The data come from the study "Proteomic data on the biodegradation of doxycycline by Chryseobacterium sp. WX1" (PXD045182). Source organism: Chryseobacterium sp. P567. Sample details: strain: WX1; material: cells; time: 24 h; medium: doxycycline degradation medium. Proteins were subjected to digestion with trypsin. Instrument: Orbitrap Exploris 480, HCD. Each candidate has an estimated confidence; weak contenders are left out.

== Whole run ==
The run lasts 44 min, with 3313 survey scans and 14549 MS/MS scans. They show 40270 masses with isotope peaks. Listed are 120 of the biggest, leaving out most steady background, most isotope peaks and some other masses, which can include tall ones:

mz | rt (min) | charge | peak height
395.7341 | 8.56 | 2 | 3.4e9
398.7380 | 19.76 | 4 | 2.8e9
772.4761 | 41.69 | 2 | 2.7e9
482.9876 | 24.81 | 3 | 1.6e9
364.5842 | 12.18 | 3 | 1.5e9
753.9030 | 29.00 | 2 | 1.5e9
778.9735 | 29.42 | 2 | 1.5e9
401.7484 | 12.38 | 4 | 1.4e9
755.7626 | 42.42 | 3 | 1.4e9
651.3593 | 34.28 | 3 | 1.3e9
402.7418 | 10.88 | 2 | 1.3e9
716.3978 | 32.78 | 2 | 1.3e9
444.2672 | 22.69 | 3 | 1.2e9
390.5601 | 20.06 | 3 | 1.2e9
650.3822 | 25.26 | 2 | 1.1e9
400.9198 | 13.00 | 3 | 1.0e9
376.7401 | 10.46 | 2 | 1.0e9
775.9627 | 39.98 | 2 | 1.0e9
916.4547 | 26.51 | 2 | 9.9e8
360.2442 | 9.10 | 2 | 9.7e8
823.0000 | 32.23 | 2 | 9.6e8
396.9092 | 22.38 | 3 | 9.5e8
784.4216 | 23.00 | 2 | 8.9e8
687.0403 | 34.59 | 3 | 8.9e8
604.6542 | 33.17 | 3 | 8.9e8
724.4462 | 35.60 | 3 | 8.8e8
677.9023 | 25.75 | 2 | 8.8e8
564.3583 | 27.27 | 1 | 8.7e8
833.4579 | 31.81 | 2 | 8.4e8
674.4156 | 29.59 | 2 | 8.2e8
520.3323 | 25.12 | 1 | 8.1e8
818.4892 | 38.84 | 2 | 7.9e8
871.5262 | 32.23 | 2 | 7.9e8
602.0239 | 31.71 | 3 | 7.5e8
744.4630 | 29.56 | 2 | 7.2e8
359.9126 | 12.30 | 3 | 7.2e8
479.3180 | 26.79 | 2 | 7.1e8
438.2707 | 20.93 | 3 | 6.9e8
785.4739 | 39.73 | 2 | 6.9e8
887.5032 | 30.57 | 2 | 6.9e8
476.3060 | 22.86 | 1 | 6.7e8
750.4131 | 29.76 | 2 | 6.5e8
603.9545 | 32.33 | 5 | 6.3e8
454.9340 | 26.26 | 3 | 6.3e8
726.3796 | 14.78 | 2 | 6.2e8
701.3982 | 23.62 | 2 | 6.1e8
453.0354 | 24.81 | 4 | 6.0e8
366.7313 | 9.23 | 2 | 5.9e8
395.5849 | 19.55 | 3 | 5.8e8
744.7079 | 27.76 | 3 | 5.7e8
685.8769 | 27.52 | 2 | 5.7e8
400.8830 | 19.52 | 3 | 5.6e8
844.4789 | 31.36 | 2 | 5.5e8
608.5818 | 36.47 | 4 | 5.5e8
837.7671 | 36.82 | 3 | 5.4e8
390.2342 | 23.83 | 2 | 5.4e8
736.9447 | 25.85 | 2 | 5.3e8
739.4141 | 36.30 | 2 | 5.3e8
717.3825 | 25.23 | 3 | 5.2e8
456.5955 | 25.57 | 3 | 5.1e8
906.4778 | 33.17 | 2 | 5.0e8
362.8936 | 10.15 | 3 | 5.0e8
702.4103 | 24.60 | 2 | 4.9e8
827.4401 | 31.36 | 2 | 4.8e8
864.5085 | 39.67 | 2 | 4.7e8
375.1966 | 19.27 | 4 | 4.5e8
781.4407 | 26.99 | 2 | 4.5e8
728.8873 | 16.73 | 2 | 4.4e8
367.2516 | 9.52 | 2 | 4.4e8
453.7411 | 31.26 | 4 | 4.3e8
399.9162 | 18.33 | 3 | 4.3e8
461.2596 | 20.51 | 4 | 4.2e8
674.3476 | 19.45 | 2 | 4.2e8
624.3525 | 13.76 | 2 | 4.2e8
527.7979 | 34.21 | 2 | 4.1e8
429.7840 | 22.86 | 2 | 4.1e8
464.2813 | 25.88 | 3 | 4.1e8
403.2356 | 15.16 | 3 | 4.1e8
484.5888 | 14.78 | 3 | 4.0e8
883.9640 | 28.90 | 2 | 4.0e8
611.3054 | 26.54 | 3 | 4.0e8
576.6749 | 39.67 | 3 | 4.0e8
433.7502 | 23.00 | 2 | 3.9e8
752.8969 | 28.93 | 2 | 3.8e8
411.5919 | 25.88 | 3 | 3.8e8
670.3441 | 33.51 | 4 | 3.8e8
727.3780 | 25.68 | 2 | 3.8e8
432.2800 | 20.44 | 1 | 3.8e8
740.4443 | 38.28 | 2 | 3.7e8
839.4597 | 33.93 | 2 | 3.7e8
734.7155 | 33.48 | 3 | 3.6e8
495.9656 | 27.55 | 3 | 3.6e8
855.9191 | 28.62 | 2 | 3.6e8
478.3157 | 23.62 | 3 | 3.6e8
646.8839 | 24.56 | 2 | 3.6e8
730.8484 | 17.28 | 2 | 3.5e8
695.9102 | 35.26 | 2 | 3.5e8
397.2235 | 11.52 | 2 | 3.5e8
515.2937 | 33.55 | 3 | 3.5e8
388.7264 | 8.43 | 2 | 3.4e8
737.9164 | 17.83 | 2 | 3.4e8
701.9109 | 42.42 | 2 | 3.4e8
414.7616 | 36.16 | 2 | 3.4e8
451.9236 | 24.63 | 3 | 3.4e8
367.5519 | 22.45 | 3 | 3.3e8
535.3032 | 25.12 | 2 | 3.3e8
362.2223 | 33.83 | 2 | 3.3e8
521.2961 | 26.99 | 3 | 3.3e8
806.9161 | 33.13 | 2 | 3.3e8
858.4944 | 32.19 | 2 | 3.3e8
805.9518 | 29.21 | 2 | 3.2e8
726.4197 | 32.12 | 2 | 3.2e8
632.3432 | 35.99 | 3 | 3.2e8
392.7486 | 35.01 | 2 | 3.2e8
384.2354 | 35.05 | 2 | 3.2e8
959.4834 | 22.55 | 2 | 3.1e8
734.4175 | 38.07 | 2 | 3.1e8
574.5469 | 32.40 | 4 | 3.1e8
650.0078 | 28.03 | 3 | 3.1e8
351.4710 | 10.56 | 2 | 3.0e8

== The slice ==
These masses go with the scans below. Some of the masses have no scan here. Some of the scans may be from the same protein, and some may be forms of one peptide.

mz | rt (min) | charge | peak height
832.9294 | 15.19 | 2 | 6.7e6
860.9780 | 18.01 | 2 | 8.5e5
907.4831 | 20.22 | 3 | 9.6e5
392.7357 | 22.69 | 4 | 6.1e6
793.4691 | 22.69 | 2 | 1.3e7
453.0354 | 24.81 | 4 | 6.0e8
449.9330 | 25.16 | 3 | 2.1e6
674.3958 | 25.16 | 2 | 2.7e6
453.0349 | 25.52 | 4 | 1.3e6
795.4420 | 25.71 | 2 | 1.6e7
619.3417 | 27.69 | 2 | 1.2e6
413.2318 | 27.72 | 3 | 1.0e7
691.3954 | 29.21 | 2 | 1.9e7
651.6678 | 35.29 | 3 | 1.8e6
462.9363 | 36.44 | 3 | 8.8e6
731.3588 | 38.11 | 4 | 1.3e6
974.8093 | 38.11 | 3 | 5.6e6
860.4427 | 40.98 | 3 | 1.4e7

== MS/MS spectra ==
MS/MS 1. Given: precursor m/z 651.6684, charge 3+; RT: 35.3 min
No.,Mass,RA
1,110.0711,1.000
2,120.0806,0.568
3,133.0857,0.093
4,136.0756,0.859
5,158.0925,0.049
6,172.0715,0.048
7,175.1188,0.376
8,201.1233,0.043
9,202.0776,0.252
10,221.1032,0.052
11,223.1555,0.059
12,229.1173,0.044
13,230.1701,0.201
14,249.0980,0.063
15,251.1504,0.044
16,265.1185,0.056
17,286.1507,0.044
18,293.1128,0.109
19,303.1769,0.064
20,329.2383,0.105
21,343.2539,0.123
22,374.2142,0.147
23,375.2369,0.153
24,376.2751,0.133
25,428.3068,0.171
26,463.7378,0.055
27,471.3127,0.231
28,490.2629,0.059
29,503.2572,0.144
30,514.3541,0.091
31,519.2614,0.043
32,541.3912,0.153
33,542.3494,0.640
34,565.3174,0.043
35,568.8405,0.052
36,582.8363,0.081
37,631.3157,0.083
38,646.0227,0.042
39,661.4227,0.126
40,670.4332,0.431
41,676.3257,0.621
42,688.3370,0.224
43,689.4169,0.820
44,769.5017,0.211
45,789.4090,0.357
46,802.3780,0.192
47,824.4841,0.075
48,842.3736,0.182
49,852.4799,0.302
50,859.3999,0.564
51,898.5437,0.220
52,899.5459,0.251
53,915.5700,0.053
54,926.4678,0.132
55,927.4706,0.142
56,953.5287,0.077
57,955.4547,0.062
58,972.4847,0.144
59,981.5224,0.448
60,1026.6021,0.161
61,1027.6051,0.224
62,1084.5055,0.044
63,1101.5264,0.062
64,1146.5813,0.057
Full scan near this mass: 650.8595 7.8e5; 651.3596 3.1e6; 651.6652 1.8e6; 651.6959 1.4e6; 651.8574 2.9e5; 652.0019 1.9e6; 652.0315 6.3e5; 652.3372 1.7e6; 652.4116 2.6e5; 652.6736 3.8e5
Best match: (+229.16)-LQAFYELGNGQEAQR [90%]
Protein: Uncharacterized protein (EU348_06550, A0A411DKR8, Chryseobacterium indologenes)
Fragment assignments:
175.12 y1 +R
303.18 y2 +Q
374.21 y3 +A
503.26 y4 +E
631.32 y5 +Q
688.34 y6 +G
802.38 y7 +N
859.40 y8 +G
972.48 y9 +L
1101.53 y10 +E
343.25 b1 +(+229.16)-L
471.31 b2 +Q
542.35 b3 +A
689.42 b4 +F
852.48 b5 +Y
981.52 b6 +E
158.09 y1-NH3
286.15 y2-NH3
842.37 y8-NH3
955.45 y9-NH3
1084.51 y10-NH3
514.35 a3
661.42 a4
824.48 a5
953.53 a6
172.07 internal GN
265.12 internal YE-CO
293.11 internal YE
120.08 imm. F
136.08 imm. Y
230.17 tag ion
Likely interfering peptide: (+229.16)-VVLEVEQHIGEDTVR/3 at m/z 651.36, with y3 375.24, b2 428.31, y4 490.26, b3 541.39, b4 670.43, y6 676.33, b5 769.50, y7 789.41, b6 898.54, y8 926.47, b7 1026.60

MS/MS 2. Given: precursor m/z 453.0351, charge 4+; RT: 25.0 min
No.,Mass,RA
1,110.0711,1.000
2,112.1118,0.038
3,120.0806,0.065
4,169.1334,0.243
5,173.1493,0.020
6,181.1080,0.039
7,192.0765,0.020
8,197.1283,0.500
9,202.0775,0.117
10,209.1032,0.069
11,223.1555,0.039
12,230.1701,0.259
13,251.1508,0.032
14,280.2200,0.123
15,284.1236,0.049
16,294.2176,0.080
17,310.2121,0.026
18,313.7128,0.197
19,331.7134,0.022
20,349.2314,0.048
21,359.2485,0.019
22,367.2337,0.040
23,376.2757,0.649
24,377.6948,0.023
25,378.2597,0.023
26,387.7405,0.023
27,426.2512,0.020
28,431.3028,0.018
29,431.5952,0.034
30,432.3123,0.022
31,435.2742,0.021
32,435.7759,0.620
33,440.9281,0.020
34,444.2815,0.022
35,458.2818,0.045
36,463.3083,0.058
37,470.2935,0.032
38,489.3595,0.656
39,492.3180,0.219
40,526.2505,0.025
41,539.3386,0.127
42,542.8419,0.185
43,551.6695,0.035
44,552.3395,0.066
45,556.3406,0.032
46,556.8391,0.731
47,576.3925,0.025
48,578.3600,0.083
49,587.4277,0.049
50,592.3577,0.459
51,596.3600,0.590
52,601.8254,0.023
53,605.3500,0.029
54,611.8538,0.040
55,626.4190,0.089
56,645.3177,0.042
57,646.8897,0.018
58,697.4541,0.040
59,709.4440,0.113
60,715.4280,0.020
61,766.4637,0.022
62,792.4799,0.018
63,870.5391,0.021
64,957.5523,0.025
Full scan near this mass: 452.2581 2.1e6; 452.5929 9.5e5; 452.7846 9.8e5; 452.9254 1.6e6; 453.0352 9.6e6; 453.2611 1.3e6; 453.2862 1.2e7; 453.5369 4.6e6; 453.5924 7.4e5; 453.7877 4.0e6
Best match: (+229.16)-K(+229.16)PADLEAHLK(+229.16) [99%]
Protein: YceI family protein (EU348_01150, A0A411DHL6, Chryseobacterium indologenes)
Fragment assignments:
376.28 y1 +K(+229.16)
489.36 y2 +L
626.42 y3 +H
313.71 y3²⁺
697.45 y4 +A
349.23 y4²⁺
470.29 y6²⁺ +LE
611.85 y9²⁺ +PAD
587.43 b1 +(+229.16)-K(+229.16)
294.22 b1²⁺
378.26 b3²⁺ +PA
870.54 b4 +D
435.78 b4²⁺
492.32 b5²⁺ +L
556.84 b6²⁺ +E
592.36 b7²⁺ +A
440.93 b8³⁺ +H
359.25 y1-NH3
181.11 internal AH-CO
209.10 internal AH
223.16 internal HL-CO
251.15 internal HL
284.12 internal PAD
526.25 internal PADLE
110.07 imm. H
230.17 tag ion

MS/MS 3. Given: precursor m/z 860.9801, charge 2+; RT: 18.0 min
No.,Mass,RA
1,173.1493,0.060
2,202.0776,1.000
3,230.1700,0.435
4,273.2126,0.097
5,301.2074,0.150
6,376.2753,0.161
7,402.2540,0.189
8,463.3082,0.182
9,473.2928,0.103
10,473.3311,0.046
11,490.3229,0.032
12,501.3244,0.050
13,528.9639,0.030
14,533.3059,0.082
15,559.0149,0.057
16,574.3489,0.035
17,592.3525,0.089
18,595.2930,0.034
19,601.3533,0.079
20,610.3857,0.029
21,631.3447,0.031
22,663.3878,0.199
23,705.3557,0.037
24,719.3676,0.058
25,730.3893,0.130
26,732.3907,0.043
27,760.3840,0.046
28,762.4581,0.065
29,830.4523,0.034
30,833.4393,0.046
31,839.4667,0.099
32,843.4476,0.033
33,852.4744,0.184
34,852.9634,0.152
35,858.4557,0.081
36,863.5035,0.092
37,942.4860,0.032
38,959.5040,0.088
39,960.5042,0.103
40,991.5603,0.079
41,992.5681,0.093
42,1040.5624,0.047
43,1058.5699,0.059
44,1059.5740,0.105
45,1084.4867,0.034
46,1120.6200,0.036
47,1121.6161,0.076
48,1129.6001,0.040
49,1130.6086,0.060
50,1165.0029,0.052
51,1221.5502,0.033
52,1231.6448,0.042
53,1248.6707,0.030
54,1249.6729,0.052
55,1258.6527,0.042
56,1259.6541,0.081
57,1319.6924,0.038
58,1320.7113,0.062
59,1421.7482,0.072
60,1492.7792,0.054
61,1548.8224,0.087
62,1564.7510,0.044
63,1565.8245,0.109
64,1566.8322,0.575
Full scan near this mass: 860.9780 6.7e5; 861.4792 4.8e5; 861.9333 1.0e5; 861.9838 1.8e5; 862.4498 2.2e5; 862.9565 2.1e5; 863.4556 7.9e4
Best match: (+229.16)-ATAQEQTVAESK(+229.16) [99%]
Protein: YceI family protein (EU348_01150, A0A411DHL6, Chryseobacterium indologenes)
Fragment assignments:
376.28 y1 +K(+229.16)
463.31 y2 +S
592.35 y3 +E
663.39 y4 +A
762.46 y5 +V
863.50 y6 +T
991.56 y7 +Q
1120.62 y8 +E
1248.67 y9 +Q
1319.69 y10 +A
301.21 b1 +(+229.16)-A
402.25 b2 +T
473.29 b3 +A
601.35 b4 +Q
730.39 b5 +E
858.46 b6 +Q
959.50 b7 +T
1058.57 b8 +V
1129.60 b9 +A
1258.65 b10 +E
574.35 y3-H2O
1231.64 y9-NH3
942.49 b7-NH3
1040.56 b8-H2O
273.21 a1
830.45 a6
852.47 precursor-NH3²⁺
230.17 tag ion
960.50 b7+i
992.57 y7+i

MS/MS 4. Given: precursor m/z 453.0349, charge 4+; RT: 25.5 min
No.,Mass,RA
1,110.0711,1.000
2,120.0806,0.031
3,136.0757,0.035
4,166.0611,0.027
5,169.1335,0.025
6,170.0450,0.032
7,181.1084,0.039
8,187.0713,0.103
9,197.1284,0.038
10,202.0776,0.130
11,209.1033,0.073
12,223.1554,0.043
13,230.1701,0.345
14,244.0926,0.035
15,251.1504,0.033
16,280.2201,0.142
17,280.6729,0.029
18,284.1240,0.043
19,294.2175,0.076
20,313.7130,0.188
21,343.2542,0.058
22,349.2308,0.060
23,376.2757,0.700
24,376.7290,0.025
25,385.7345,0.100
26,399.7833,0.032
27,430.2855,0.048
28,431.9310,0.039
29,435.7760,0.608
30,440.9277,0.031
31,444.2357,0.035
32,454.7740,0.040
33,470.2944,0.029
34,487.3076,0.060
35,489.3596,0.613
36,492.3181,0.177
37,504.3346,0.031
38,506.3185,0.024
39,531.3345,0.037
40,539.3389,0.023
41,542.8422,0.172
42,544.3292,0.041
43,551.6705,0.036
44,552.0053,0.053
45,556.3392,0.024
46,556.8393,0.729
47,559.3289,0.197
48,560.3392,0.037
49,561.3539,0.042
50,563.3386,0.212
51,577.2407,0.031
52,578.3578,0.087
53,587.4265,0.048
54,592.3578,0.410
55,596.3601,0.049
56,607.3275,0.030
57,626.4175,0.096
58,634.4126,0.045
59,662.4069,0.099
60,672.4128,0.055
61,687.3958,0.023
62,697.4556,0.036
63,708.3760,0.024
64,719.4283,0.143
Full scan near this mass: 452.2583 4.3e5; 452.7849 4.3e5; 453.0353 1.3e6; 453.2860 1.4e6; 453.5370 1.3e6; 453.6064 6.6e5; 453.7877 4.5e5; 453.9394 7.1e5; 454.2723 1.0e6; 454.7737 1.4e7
Same precursor as scan 2. Shared peaks include that scan's b8³⁺, y1, y2, y3, y3²⁺, y4, y4²⁺ and y6²⁺.
Best match: (+229.16)-K(+229.16)PADLEAHLK(+229.16) [99%]
Protein: YceI family protein (EU348_01150, A0A411DHL6, Chryseobacterium indologenes)
Fragment assignments:
376.28 y1 +K(+229.16)
489.36 y2 +L
626.42 y3 +H
313.71 y3²⁺
697.46 y4 +A
349.23 y4²⁺
470.29 y6²⁺ +LE
587.43 b1 +(+229.16)-K(+229.16)
294.22 b1²⁺
435.78 b4²⁺ +PAD
492.32 b5²⁺ +L
556.84 b6²⁺ +E
592.36 b7²⁺ +A
440.93 b8³⁺ +H
181.11 internal AH-CO
187.07 internal AD
209.10 internal AH
223.16 internal HL-CO
251.15 internal HL
284.12 internal PAD
110.07 imm. H
230.17 tag ion

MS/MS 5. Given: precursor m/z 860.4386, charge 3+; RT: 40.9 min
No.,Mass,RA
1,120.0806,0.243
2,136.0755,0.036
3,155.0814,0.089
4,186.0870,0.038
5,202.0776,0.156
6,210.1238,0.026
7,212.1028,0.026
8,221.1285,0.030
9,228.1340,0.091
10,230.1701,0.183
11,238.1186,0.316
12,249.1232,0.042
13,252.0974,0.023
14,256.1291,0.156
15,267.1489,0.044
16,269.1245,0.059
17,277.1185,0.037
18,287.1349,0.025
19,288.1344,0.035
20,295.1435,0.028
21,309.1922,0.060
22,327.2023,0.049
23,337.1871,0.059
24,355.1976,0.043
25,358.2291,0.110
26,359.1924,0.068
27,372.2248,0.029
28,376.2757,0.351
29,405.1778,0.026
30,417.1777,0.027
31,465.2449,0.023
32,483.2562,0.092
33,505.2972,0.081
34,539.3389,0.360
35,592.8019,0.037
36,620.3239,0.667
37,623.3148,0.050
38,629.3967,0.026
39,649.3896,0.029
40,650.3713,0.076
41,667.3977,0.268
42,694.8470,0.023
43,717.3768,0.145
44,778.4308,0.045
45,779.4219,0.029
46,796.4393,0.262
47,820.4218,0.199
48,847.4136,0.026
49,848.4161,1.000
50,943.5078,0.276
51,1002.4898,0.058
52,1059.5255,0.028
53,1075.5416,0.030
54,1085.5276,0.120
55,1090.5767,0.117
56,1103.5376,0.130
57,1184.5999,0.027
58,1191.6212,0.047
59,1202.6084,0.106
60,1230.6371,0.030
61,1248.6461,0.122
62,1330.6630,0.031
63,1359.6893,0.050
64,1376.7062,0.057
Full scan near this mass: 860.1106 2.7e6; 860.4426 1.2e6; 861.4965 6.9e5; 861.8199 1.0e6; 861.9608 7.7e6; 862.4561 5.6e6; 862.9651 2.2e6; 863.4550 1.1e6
Best match: (+229.16)-QFDPMPGTVQGTFFEQYK(+229.16) isolated at M+1 [99%]
Protein: TolC family protein (EU348_18935, A0A411DS24, Chryseobacterium indologenes)
Fragment assignments:
376.28 y1 +K(+229.16)
539.34 y2 +Y
667.40 y3 +Q
796.44 y4 +E
943.51 y5 +F
1090.58 y6 +F
1191.62 y7 +T
1248.65 y8 +G
1376.71 y9 +Q
358.23 b1 +(+229.16)-Q
505.30 b2 +F
620.32 b3 +D
717.38 b4 +P
848.42 b5 +M
1002.49 b7 +PG
1103.54 b8 +T
1202.61 b9 +V
1330.66 b10 +Q
649.39 y3-H2O
650.37 y3-NH3
778.43 y4-H2O
1230.64 y8-H2O
1359.69 y9-NH3
1085.53 b8-H2O
1184.60 b9-H2O
820.42 a5
1075.54 a8
155.08 internal PG
186.09 internal QG
221.13 internal TF-CO
228.13 internal VQ
238.12 internal PGT-H2O
249.12 internal TF
256.13 internal PGT
267.15 internal FF-CO
269.12 internal QGT-H2O
277.12 internal FE
287.13 internal QGT
295.14 internal FF
355.20 internal PGTV
405.18 internal FEQ
483.26 internal PGTVQ
120.08 imm. F
136.08 imm. Y
230.17 tag ion

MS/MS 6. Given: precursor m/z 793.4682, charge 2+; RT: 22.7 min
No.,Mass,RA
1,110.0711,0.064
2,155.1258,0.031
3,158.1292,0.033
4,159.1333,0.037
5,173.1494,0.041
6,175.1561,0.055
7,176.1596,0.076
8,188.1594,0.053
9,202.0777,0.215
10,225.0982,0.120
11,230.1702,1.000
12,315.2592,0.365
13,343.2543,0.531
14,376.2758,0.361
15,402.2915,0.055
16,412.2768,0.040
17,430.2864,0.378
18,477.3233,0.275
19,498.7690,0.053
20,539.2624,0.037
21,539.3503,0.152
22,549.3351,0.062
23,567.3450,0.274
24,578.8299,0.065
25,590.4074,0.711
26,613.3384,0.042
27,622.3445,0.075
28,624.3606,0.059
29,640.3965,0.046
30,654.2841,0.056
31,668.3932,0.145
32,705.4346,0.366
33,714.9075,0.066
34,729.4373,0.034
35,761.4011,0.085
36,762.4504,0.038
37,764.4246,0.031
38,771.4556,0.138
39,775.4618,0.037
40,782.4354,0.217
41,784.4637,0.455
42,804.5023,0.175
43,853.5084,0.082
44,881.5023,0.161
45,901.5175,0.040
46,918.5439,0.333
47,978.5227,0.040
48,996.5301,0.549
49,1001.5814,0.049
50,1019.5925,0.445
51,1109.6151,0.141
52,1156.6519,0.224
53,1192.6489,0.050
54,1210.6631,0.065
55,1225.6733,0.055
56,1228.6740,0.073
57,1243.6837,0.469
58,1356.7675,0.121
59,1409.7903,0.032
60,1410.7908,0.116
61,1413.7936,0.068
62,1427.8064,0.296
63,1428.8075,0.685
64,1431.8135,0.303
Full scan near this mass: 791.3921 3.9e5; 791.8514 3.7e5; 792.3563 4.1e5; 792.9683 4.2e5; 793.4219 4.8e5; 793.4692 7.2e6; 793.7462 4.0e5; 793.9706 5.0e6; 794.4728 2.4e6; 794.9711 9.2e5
Best match: (+229.16)-ISHTNVDLTK(+229.16) [99%]
Protein: Bifunctional NAD pyrophosphatase/5'-nucleotidase (EU348_14820, A0A411DPU3, Chryseobacterium indologenes)
Fragment assignments:
376.28 y1 +K(+229.16)
477.32 y2 +T
590.41 y3 +L
705.43 y4 +D
804.50 y5 +V
918.54 y6 +N
1019.59 y7 +T
1156.65 y8 +H
578.83 y8²⁺
1243.68 y9 +S
622.34 y9²⁺
343.25 b1 +(+229.16)-I
430.29 b2 +S
567.35 b3 +H
668.39 b4 +T
782.44 b5 +N
881.50 b6 +V
996.53 b7 +D
498.77 b7²⁺
1109.62 b8 +L
1210.66 b9 +T
901.52 y6-NH3
1001.58 y7-H2O
1225.67 y9-H2O
613.34 y9-H2O²⁺
412.28 b2-H2O
549.34 b3-H2O
764.42 b5-H2O
978.52 b7-H2O
1192.65 b9-H2O
315.26 a1
402.29 a2
539.35 a3
640.40 a4
853.51 a6
784.46 precursor-H2O²⁺
225.10 internal SH
110.07 imm. H
230.17 tag ion

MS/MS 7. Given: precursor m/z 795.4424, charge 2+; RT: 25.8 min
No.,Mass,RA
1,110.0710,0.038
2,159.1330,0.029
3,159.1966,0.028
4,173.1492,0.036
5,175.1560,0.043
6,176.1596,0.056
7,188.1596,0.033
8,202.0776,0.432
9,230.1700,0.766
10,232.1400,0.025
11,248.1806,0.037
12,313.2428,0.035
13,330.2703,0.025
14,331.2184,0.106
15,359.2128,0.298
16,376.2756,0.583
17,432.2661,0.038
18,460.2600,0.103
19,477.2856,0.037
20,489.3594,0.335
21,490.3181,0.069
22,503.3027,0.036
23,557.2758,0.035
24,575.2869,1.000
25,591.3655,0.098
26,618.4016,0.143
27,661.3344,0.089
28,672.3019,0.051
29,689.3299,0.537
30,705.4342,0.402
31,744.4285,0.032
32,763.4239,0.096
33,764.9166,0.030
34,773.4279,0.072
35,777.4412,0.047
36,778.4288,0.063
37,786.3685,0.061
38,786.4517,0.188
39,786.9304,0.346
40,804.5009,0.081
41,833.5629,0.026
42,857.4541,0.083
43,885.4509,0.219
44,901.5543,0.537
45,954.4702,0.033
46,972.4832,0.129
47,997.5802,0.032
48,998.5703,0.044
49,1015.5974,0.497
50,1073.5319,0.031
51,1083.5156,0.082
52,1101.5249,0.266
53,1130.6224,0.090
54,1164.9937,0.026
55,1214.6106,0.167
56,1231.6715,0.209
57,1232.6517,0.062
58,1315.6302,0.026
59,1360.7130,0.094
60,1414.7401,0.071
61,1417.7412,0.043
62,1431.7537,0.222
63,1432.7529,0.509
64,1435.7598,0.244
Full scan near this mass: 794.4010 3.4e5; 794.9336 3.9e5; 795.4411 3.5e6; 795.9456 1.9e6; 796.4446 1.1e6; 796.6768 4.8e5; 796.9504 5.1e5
Best match: (+229.16)-ETDNPVSEIK(+229.16) [99%]
Protein: Sec-independent protein translocase protein TatA (tatA, A0A411DM28, Chryseobacterium indologenes)
Fragment assignments:
376.28 y1 +K(+229.16)
489.36 y2 +I
618.40 y3 +E
705.43 y4 +S
804.50 y5 +V
901.55 y6 +P
1015.60 y7 +N
1130.62 y8 +D
1231.67 y9 +T
359.21 b1 +(+229.16)-E
460.26 b2 +T
575.29 b3 +D
689.33 b4 +N
885.45 b6 +PV
972.48 b7 +S
1101.52 b8 +E
1214.61 b9 +I
997.58 y7-H2O
998.57 y7-NH3
557.28 b3-H2O
672.30 b4-NH3
954.47 b7-H2O
1083.52 b8-H2O
331.22 a1
432.27 a2
661.33 a4
857.45 a6
1073.53 a8
786.93 precursor-NH3²⁺
230.17 tag ion

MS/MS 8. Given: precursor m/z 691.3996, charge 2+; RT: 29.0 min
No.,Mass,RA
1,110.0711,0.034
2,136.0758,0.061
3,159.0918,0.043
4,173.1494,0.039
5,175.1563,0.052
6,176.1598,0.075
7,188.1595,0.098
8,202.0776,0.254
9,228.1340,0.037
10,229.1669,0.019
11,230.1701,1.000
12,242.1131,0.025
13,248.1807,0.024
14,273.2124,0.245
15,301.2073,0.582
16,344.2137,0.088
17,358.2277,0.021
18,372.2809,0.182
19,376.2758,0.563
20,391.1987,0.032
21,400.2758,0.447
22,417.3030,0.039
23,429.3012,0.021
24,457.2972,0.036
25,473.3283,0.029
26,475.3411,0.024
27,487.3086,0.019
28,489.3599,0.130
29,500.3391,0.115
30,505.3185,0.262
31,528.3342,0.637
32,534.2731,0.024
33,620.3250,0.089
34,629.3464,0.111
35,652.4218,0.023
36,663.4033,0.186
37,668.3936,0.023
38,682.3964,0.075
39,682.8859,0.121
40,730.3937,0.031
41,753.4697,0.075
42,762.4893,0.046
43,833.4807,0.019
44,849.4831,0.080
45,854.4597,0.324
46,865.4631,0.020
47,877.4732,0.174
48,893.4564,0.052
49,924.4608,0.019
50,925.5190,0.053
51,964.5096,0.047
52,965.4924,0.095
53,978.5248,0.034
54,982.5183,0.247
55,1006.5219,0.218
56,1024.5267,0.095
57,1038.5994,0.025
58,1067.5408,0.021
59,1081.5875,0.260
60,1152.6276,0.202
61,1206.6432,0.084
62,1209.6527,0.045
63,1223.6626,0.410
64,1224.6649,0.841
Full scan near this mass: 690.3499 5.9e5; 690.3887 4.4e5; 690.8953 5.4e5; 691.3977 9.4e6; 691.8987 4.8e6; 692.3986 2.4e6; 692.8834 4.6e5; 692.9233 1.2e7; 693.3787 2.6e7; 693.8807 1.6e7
Best match: (+229.16)-AVQYWEK(+229.16) [70%]
Protein: Peptidase S24-like (SAMN05421785_11065, A0A1N7QBD5, Chryseobacterium gambrini), if the peptide is right
Fragment assignments:
376.28 y1 +K(+229.16)
505.32 y2 +E
854.46 y4 +YW
982.52 y5 +Q
1081.59 y6 +V
301.21 b1 +(+229.16)-A
400.28 b2 +V
528.33 b3 +Q
877.47 b5 +YW
1006.52 b6 +E
487.31 y2-H2O
964.51 y5-H2O
965.49 y5-NH3
273.21 a1
372.28 a2
500.34 a3
849.48 a5
978.52 a6
682.40 precursor-H2O²⁺
682.89 precursor-NH3²⁺
228.13 internal VQ
391.20 internal VQY
136.08 imm. Y
159.09 imm. W
230.17 tag ion

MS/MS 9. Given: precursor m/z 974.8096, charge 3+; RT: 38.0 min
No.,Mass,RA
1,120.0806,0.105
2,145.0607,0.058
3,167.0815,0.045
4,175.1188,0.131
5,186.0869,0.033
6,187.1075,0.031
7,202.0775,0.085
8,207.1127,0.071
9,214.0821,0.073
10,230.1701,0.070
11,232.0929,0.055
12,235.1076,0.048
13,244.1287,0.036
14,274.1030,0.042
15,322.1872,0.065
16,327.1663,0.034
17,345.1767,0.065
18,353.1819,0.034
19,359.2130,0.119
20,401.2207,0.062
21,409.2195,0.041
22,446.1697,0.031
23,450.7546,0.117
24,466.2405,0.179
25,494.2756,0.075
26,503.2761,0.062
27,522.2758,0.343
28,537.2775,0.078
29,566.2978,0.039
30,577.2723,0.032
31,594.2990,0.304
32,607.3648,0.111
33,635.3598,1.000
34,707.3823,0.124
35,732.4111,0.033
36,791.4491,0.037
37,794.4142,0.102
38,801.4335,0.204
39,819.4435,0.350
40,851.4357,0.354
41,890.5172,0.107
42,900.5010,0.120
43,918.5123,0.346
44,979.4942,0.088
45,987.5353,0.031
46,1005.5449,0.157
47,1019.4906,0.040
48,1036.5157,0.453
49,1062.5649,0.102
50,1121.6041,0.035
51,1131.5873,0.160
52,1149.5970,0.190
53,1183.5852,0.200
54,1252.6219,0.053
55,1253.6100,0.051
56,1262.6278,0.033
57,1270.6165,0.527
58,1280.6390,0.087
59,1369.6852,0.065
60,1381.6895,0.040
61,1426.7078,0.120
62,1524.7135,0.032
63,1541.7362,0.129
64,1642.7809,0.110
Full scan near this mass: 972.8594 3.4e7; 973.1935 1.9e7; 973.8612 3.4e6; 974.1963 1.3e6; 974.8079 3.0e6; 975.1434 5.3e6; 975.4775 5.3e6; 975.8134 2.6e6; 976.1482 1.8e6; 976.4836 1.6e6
Best match: (+229.16)-EYLPSVSGSMTN(+0.98)GVSFGQGSLGAGSFR [99%]
Protein: TolC family protein (EU348_18935, A0A411DS24, Chryseobacterium indologenes)
Fragment assignments:
175.12 y1 +R
322.19 y2 +F
409.22 y3 +S
466.24 y4 +G
537.28 y5 +A
594.30 y6 +G
707.38 y7 +L
794.41 y8 +S
851.44 y9 +G
979.49 y10 +Q
1036.52 y11 +G
1183.59 y12 +F
1270.62 y13 +S
1369.69 y14 +V
1426.71 y15 +G
1541.74 y16 +N(+0.98)
1642.78 y17 +T
359.21 b1 +(+229.16)-E
522.28 b2 +Y
635.36 b3 +L
732.41 b4 +P
819.44 b5 +S
918.51 b6 +V
1005.54 b7 +S
1062.56 b8 +G
1149.60 b9 +S
1280.64 b10 +M
1381.69 b11 +T
577.27 y6-NH3
1019.49 y11-NH3
1524.71 y16-NH3
801.43 b5-H2O
900.50 b6-H2O
987.54 b7-H2O
1131.59 b9-H2O
1262.63 b10-H2O
494.28 a2
607.36 a3
791.45 a5
890.52 a6
1121.60 a9
145.06 internal SG
186.09 internal GQ
187.11 internal SV
207.11 internal SF-CO
214.08 internal SGS-H2O
232.09 internal SGS
235.11 internal SF
244.13 internal VSG
274.10 internal TN(+0.98)G
120.08 imm. F
230.17 tag ion

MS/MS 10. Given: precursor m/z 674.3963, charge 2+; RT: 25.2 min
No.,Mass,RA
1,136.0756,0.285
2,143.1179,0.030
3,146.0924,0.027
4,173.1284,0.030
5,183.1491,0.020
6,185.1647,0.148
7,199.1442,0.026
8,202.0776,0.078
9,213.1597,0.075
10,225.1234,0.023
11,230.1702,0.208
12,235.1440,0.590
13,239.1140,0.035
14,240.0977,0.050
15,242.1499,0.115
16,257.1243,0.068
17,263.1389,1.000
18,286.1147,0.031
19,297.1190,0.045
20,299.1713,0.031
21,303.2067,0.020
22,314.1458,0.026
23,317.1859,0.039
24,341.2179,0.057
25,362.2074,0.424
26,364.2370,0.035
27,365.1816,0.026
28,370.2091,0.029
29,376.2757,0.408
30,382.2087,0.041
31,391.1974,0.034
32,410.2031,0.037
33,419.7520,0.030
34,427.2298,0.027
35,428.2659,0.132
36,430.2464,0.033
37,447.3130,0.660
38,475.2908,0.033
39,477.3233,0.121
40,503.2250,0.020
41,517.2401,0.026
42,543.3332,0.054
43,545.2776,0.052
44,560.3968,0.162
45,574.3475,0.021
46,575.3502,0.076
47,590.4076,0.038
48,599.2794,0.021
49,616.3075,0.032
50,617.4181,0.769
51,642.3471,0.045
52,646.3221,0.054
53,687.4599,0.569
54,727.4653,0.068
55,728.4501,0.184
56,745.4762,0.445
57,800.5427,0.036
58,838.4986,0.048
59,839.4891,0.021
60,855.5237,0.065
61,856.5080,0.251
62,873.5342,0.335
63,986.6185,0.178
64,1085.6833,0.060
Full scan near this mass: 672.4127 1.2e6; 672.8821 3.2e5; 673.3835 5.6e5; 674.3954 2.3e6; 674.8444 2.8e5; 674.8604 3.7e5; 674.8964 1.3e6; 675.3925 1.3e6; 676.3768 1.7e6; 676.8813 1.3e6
Best match: VYGNNLPITK(+229.16) [99%]
Protein: histidine kinase (EU348_17770, A0A411DRG4, Chryseobacterium indologenes)
Fragment assignments:
376.28 y1 +K(+229.16)
477.32 y2 +T
590.41 y3 +I
687.46 y4 +P
800.54 y5 +L
543.33 y8²⁺ +GNN
263.14 b2 +VY
235.14 a2
286.11 internal GNN
136.08 imm. Y
230.17 tag ion

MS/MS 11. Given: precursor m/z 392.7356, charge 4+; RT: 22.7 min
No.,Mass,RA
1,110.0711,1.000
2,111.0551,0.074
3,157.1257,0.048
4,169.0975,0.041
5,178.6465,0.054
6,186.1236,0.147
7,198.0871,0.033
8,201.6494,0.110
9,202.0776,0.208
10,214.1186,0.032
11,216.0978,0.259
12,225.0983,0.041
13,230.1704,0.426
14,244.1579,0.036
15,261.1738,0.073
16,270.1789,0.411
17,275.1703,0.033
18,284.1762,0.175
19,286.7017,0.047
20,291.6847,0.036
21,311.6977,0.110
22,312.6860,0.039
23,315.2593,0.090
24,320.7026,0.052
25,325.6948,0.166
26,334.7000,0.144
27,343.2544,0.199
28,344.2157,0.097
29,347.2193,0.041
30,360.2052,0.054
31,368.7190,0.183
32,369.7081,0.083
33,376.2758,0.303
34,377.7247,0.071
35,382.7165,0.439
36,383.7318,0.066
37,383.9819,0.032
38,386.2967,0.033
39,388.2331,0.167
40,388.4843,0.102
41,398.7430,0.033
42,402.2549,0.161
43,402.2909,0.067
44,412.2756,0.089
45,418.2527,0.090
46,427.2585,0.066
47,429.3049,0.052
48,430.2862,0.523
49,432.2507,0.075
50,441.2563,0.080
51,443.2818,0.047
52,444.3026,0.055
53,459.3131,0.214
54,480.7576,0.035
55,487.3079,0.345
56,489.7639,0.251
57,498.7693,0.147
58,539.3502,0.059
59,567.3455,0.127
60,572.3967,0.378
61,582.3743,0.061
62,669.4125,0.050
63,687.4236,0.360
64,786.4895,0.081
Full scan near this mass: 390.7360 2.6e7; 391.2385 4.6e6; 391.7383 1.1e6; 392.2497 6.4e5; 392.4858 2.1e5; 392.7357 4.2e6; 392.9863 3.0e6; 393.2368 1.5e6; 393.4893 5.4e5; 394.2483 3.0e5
Relative to scan 6, this peptide measures about 18.01 Da lighter. Recurring here: scan 6's b1, b2, b3, b7²⁺ and y1. Shifted by that mass: scan 6's y2 to 459.31, y3 to 572.40, y4 to 687.42, y5 to 786.49.
Best match: (+229.16)-ISHTNVDLT(-18.01)K(+229.16) [90%]
Protein: Bifunctional NAD pyrophosphatase/5'-nucleotidase (EU348_14820, A0A411DPU3, Chryseobacterium indologenes)
Fragment assignments:
376.28 y1 +K(+229.16)
459.31 y2 +T(-18.01)
572.40 y3 +L
286.70 y3²⁺
687.42 y4 +D
344.22 y4²⁺
786.49 y5 +V
343.25 b1 +(+229.16)-I
430.29 b2 +S
567.35 b3 +H
284.18 b3²⁺
334.70 b4²⁺ +T
441.26 b6²⁺ +NV
498.77 b7²⁺ +D
669.41 y4-H2O
412.28 b2-H2O
275.17 b3-H2O²⁺
325.69 b4-H2O²⁺
382.72 b5-H2O²⁺
432.25 b6-H2O²⁺
489.76 b7-H2O²⁺
315.26 a1
402.29 a2
539.35 a3
388.23 precursor-H2O⁴⁺
186.12 internal NV-CO
198.09 internal TN-H2O
214.12 internal NV
216.10 internal TN
225.10 internal SH
110.07 imm. H
230.17 tag ion
388.48 precursor-H2O⁴⁺+i

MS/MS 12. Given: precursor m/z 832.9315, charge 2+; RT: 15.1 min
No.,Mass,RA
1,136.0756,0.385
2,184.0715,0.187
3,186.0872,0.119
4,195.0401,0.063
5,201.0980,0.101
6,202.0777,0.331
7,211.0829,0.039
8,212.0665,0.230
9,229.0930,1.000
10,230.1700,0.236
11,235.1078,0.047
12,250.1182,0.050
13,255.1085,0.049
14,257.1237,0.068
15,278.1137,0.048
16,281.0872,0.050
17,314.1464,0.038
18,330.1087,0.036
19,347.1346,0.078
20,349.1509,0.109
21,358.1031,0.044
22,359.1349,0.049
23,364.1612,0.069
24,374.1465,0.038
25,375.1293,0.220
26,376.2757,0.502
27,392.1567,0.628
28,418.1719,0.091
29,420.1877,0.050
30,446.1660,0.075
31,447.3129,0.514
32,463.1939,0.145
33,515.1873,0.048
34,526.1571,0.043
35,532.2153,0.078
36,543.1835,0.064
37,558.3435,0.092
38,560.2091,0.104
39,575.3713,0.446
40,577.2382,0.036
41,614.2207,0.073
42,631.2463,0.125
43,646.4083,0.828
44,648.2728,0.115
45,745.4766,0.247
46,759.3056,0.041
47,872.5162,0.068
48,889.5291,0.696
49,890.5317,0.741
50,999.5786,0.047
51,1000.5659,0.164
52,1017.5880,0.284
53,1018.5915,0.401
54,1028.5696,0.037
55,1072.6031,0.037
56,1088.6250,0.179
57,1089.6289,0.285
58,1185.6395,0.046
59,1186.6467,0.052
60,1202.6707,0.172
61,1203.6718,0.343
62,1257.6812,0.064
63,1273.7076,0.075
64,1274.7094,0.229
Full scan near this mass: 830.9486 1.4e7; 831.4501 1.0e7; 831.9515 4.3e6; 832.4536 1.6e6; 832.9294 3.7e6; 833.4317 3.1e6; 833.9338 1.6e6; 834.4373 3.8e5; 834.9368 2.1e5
Best match: NNYANAQGSVAQAK(+229.16) [99%]
Protein: TolC family protein (EU348_18935, A0A411DS24, Chryseobacterium indologenes)
Fragment assignments:
376.28 y1 +K(+229.16)
447.31 y2 +A
575.37 y3 +Q
646.41 y4 +A
745.48 y5 +V
889.53 y7 +GS
1017.59 y8 +Q
1088.63 y9 +A
1202.67 y10 +N
1273.71 y11 +A
229.09 b2 +NN
392.16 b3 +Y
463.19 b4 +A
577.24 b5 +N
648.27 b6 +A
558.34 y3-NH3
999.58 y8-H2O
1000.57 y8-NH3
1185.64 y10-NH3
211.08 b2-H2O
212.07 b2-NH3
374.15 b3-H2O
375.13 b3-NH3
446.17 b4-NH3
560.21 b5-NH3
631.25 b6-NH3
759.31 b7-NH3
201.10 a2
364.16 a3
186.09 internal AN
235.11 internal YA
250.12 internal NY-CO
257.12 internal ANA
278.11 internal NY
314.15 internal NAQ
349.15 internal NYA
420.19 internal YANA
136.08 imm. Y
230.17 tag ion
890.53 y7+i
1186.65 y10-NH3+i

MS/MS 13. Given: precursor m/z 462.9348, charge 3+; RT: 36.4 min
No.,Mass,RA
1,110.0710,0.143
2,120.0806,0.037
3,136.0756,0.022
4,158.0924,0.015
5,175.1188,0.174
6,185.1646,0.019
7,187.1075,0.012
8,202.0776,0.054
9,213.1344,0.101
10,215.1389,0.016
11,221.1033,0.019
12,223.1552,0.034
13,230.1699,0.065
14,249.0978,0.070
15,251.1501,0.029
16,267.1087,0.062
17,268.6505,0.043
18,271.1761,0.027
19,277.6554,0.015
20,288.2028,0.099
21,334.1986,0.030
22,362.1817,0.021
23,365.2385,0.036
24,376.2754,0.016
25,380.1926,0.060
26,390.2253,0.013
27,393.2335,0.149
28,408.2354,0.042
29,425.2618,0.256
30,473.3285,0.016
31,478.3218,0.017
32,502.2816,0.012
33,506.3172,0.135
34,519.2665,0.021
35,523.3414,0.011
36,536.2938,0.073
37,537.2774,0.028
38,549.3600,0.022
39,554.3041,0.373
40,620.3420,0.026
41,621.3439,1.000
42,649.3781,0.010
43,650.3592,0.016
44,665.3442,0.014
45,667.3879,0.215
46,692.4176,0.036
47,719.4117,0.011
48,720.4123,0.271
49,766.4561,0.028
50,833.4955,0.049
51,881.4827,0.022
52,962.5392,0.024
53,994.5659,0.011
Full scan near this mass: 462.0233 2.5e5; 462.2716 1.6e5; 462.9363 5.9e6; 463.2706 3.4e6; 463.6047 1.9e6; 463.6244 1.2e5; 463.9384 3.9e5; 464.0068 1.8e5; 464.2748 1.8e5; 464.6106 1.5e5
Best match: (+229.16)-YLDVLEHIR [99%]
Protein: GAF domain-containing protein (EU348_14140, A0A411DPN5, Chryseobacterium indologenes)
Fragment assignments:
175.12 y1 +R
288.20 y2 +I
425.26 y3 +H
213.13 y3²⁺
554.30 y4 +E
277.66 y4²⁺
667.39 y5 +L
334.20 y5²⁺
766.46 y6 +V
881.48 y7 +D
994.57 y8 +L
393.23 b1 +(+229.16)-Y
506.32 b2 +L
621.34 b3 +D
720.41 b4 +V
833.50 b5 +L
962.54 b6 +E
158.09 y1-NH3
271.18 y2-NH3
408.24 y3-NH3
536.29 y4-H2O
537.28 y4-NH3
268.65 y4-H2O²⁺
649.38 y5-H2O
650.36 y5-NH3
365.24 a1
478.32 a2
692.42 a4
223.16 internal HI-CO
249.10 internal EH-H2O
251.15 internal HI
267.11 internal EH
362.18 internal LEH-H2O
380.19 internal LEH
110.07 imm. H
136.08 imm. Y
230.17 tag ion

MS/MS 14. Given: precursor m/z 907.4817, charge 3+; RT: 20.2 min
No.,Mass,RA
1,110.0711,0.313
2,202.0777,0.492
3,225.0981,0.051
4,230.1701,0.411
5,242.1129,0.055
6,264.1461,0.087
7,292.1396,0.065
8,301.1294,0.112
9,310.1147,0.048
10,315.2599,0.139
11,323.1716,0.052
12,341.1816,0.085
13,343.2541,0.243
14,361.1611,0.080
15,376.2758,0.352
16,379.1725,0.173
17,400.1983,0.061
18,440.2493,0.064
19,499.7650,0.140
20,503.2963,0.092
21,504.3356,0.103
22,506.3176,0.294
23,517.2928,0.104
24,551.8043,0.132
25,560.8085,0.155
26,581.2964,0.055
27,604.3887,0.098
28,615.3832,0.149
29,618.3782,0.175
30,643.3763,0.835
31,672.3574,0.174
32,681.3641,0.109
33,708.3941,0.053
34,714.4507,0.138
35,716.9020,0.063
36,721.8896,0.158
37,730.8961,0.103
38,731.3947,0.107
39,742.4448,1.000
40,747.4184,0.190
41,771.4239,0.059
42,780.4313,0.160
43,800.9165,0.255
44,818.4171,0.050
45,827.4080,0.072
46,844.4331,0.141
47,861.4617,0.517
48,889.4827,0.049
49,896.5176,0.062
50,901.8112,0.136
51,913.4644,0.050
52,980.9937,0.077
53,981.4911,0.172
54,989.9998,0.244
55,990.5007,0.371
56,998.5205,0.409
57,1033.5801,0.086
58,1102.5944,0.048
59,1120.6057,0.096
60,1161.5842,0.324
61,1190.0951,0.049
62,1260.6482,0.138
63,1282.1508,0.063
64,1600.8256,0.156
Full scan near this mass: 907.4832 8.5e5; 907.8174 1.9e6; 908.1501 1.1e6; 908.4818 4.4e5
Best match: (+229.16)-IYHVPGHSPGSVVYHNENQK(+229.16) [99%]
Protein: a variant or close relative of MBL fold metallo-hydrolase (EU348_06010, A0A411DK82, Chryseobacterium indologenes)
Fragment assignments:
376.28 y1 +K(+229.16)
504.34 y2 +Q
618.38 y3 +N
747.42 y4 +E
861.46 y5 +N
998.52 y6 +H
499.77 y6²⁺
1161.58 y7 +Y
581.30 y7²⁺
1260.65 y8 +V
1600.83 y12
800.92 y12²⁺
844.43 y13²⁺ +S
990.00 y16²⁺ +PGH
343.25 b1 +(+229.16)-I
506.32 b2 +Y
643.38 b3 +H
742.44 b4 +V
896.52 b6 +PG
1033.58 b7 +H
517.29 b7²⁺
1120.61 b8 +S
560.81 b8²⁺
681.36 b11²⁺ +PGS
730.90 b12²⁺ +V
780.43 b13²⁺ +V
981.49 y6-NH3
980.99 y16-H2O²⁺
1102.59 b8-H2O
551.80 b8-H2O²⁺
672.36 b11-H2O²⁺
721.89 b12-H2O²⁺
771.42 b13-H2O²⁺
315.26 a1
615.38 a3
714.45 a4
901.81 precursor-NH3³⁺
225.10 internal HS
242.11 internal SPG
292.14 internal PGH
301.13 internal YH
341.18 internal PGSV
379.17 internal PGHS
400.20 internal YHV
440.25 internal PGSVV
110.07 imm. H
230.17 tag ion
731.39 b12²⁺+i
990.50 y16²⁺+i

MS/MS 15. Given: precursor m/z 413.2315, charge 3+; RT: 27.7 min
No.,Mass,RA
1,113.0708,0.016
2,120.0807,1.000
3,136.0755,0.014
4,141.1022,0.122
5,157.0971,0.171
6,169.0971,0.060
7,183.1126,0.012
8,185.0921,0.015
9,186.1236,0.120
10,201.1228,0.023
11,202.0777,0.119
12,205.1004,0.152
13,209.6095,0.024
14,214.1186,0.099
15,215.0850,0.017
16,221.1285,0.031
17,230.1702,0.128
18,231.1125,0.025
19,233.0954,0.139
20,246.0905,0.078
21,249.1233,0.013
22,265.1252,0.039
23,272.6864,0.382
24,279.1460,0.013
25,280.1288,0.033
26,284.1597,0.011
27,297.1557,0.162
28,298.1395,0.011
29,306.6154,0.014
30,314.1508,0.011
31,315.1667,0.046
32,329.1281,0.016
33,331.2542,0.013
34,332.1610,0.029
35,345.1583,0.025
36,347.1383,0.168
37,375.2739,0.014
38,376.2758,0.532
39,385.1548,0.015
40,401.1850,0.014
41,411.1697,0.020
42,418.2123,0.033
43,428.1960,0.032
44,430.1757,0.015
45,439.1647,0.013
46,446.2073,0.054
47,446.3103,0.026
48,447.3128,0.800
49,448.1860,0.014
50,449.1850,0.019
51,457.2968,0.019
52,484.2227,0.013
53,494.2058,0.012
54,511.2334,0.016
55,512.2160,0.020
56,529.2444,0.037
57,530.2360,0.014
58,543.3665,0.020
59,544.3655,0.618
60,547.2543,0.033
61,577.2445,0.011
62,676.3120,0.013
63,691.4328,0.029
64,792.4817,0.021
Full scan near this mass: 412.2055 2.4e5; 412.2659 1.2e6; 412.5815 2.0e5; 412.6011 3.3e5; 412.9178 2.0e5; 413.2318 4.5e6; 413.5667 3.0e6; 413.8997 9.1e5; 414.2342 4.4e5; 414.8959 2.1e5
Best match: TMNVTFPAK(+229.16) [99%]
Protein: YceI family protein (EU348_01150, A0A411DHL6, Chryseobacterium indologenes)
Fragment assignments:
376.28 y1 +K(+229.16)
447.31 y2 +A
544.37 y3 +P
272.69 y3²⁺
691.43 y4 +F
792.48 y5 +T
233.10 b2 +TM
347.14 b3 +N
446.21 b4 +V
547.25 b5 +T
215.09 b2-H2O
329.13 b3-H2O
428.20 b4-H2O
529.24 b5-H2O
676.31 b6-H2O
205.10 a2
418.21 a4
141.10 internal PA-CO
169.10 internal PA
183.11 internal VT-H2O
186.12 internal NV-CO
201.12 internal VT
214.12 internal NV
221.13 internal TF-CO
231.11 internal TF-H2O
246.09 internal MN
249.12 internal TF
297.16 internal NVT-H2O
315.17 internal NVT
345.16 internal MNV
120.08 imm. F
230.17 tag ion

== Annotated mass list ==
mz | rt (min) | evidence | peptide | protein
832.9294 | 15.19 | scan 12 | NNYANAQGSVAQAK(+229.16) | TolC family protein (A0A411DS24)
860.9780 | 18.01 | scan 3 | (+229.16)-ATAQEQTVAESK(+229.16) | YceI family protein (A0A411DHL6)
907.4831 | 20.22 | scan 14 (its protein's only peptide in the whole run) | (+229.16)-IYHVPGHSPGSVVYHNENQK(+229.16) | a variant or close relative of MBL fold metallo-hydrolase (A0A411DK82) (rests on one peptide)
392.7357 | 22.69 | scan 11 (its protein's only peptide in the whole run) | (+229.16)-ISHTNVDLT(-18.01)K(+229.16) | Bifunctional NAD pyrophosphatase/5'-nucleotidase (A0A411DPU3) (rests on one peptide)
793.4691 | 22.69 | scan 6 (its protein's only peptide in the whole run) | (+229.16)-ISHTNVDLTK(+229.16) | Bifunctional NAD pyrophosphatase/5'-nucleotidase (A0A411DPU3) (rests on one peptide)
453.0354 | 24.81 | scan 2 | (+229.16)-K(+229.16)PADLEAHLK(+229.16) | YceI family protein (A0A411DHL6)
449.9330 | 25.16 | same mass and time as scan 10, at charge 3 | VYGNNLPITK(+229.16) | histidine kinase (A0A411DRG4)
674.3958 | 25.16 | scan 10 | VYGNNLPITK(+229.16) | histidine kinase (A0A411DRG4)
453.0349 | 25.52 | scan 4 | (+229.16)-K(+229.16)PADLEAHLK(+229.16) | YceI family protein (A0A411DHL6)
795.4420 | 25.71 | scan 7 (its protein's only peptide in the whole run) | (+229.16)-ETDNPVSEIK(+229.16) | tatA (rests on one peptide)
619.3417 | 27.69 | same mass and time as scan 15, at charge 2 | TMNVTFPAK(+229.16) | YceI family protein (A0A411DHL6)
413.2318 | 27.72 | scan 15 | TMNVTFPAK(+229.16) | YceI family protein (A0A411DHL6)
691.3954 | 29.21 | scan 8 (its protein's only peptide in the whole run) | (+229.16)-AVQYWEK(+229.16) (uncertain) | Peptidase S24-like (A0A1N7QBD5), if the peptide is right (rests on one peptide)
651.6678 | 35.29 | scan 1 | (+229.16)-LQAFYELGNGQEAQR | Uncharacterized protein (A0A411DKR8)
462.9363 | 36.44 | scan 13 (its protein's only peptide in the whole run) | (+229.16)-YLDVLEHIR | GAF domain-containing protein (A0A411DPN5) (rests on one peptide)
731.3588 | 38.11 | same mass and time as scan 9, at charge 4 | (+229.16)-EYLPSVSGSMTN(+0.98)GVSFGQGSLGAGSFR | TolC family protein (A0A411DS24)
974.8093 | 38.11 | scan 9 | (+229.16)-EYLPSVSGSMTN(+0.98)GVSFGQGSLGAGSFR | TolC family protein (A0A411DS24)
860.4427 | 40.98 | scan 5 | (+229.16)-QFDPMPGTVQGTFFEQYK(+229.16) isolated at M+1 | TolC family protein (A0A411DS24)

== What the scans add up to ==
- Scans 2, 3, 4 and 15: 3 peptides of YceI family protein (EU348_01150, A0A411DHL6, Chryseobacterium indologenes). These scans cover residues 29-40, 109-118 and 166-174 of its 225 residues.
- Scans 5, 9 and 12: 3 peptides of TolC family protein (EU348_18935, A0A411DS24, Chryseobacterium indologenes). These scans cover residues 58-84, 290-307 and 407-420 of its 440 residues.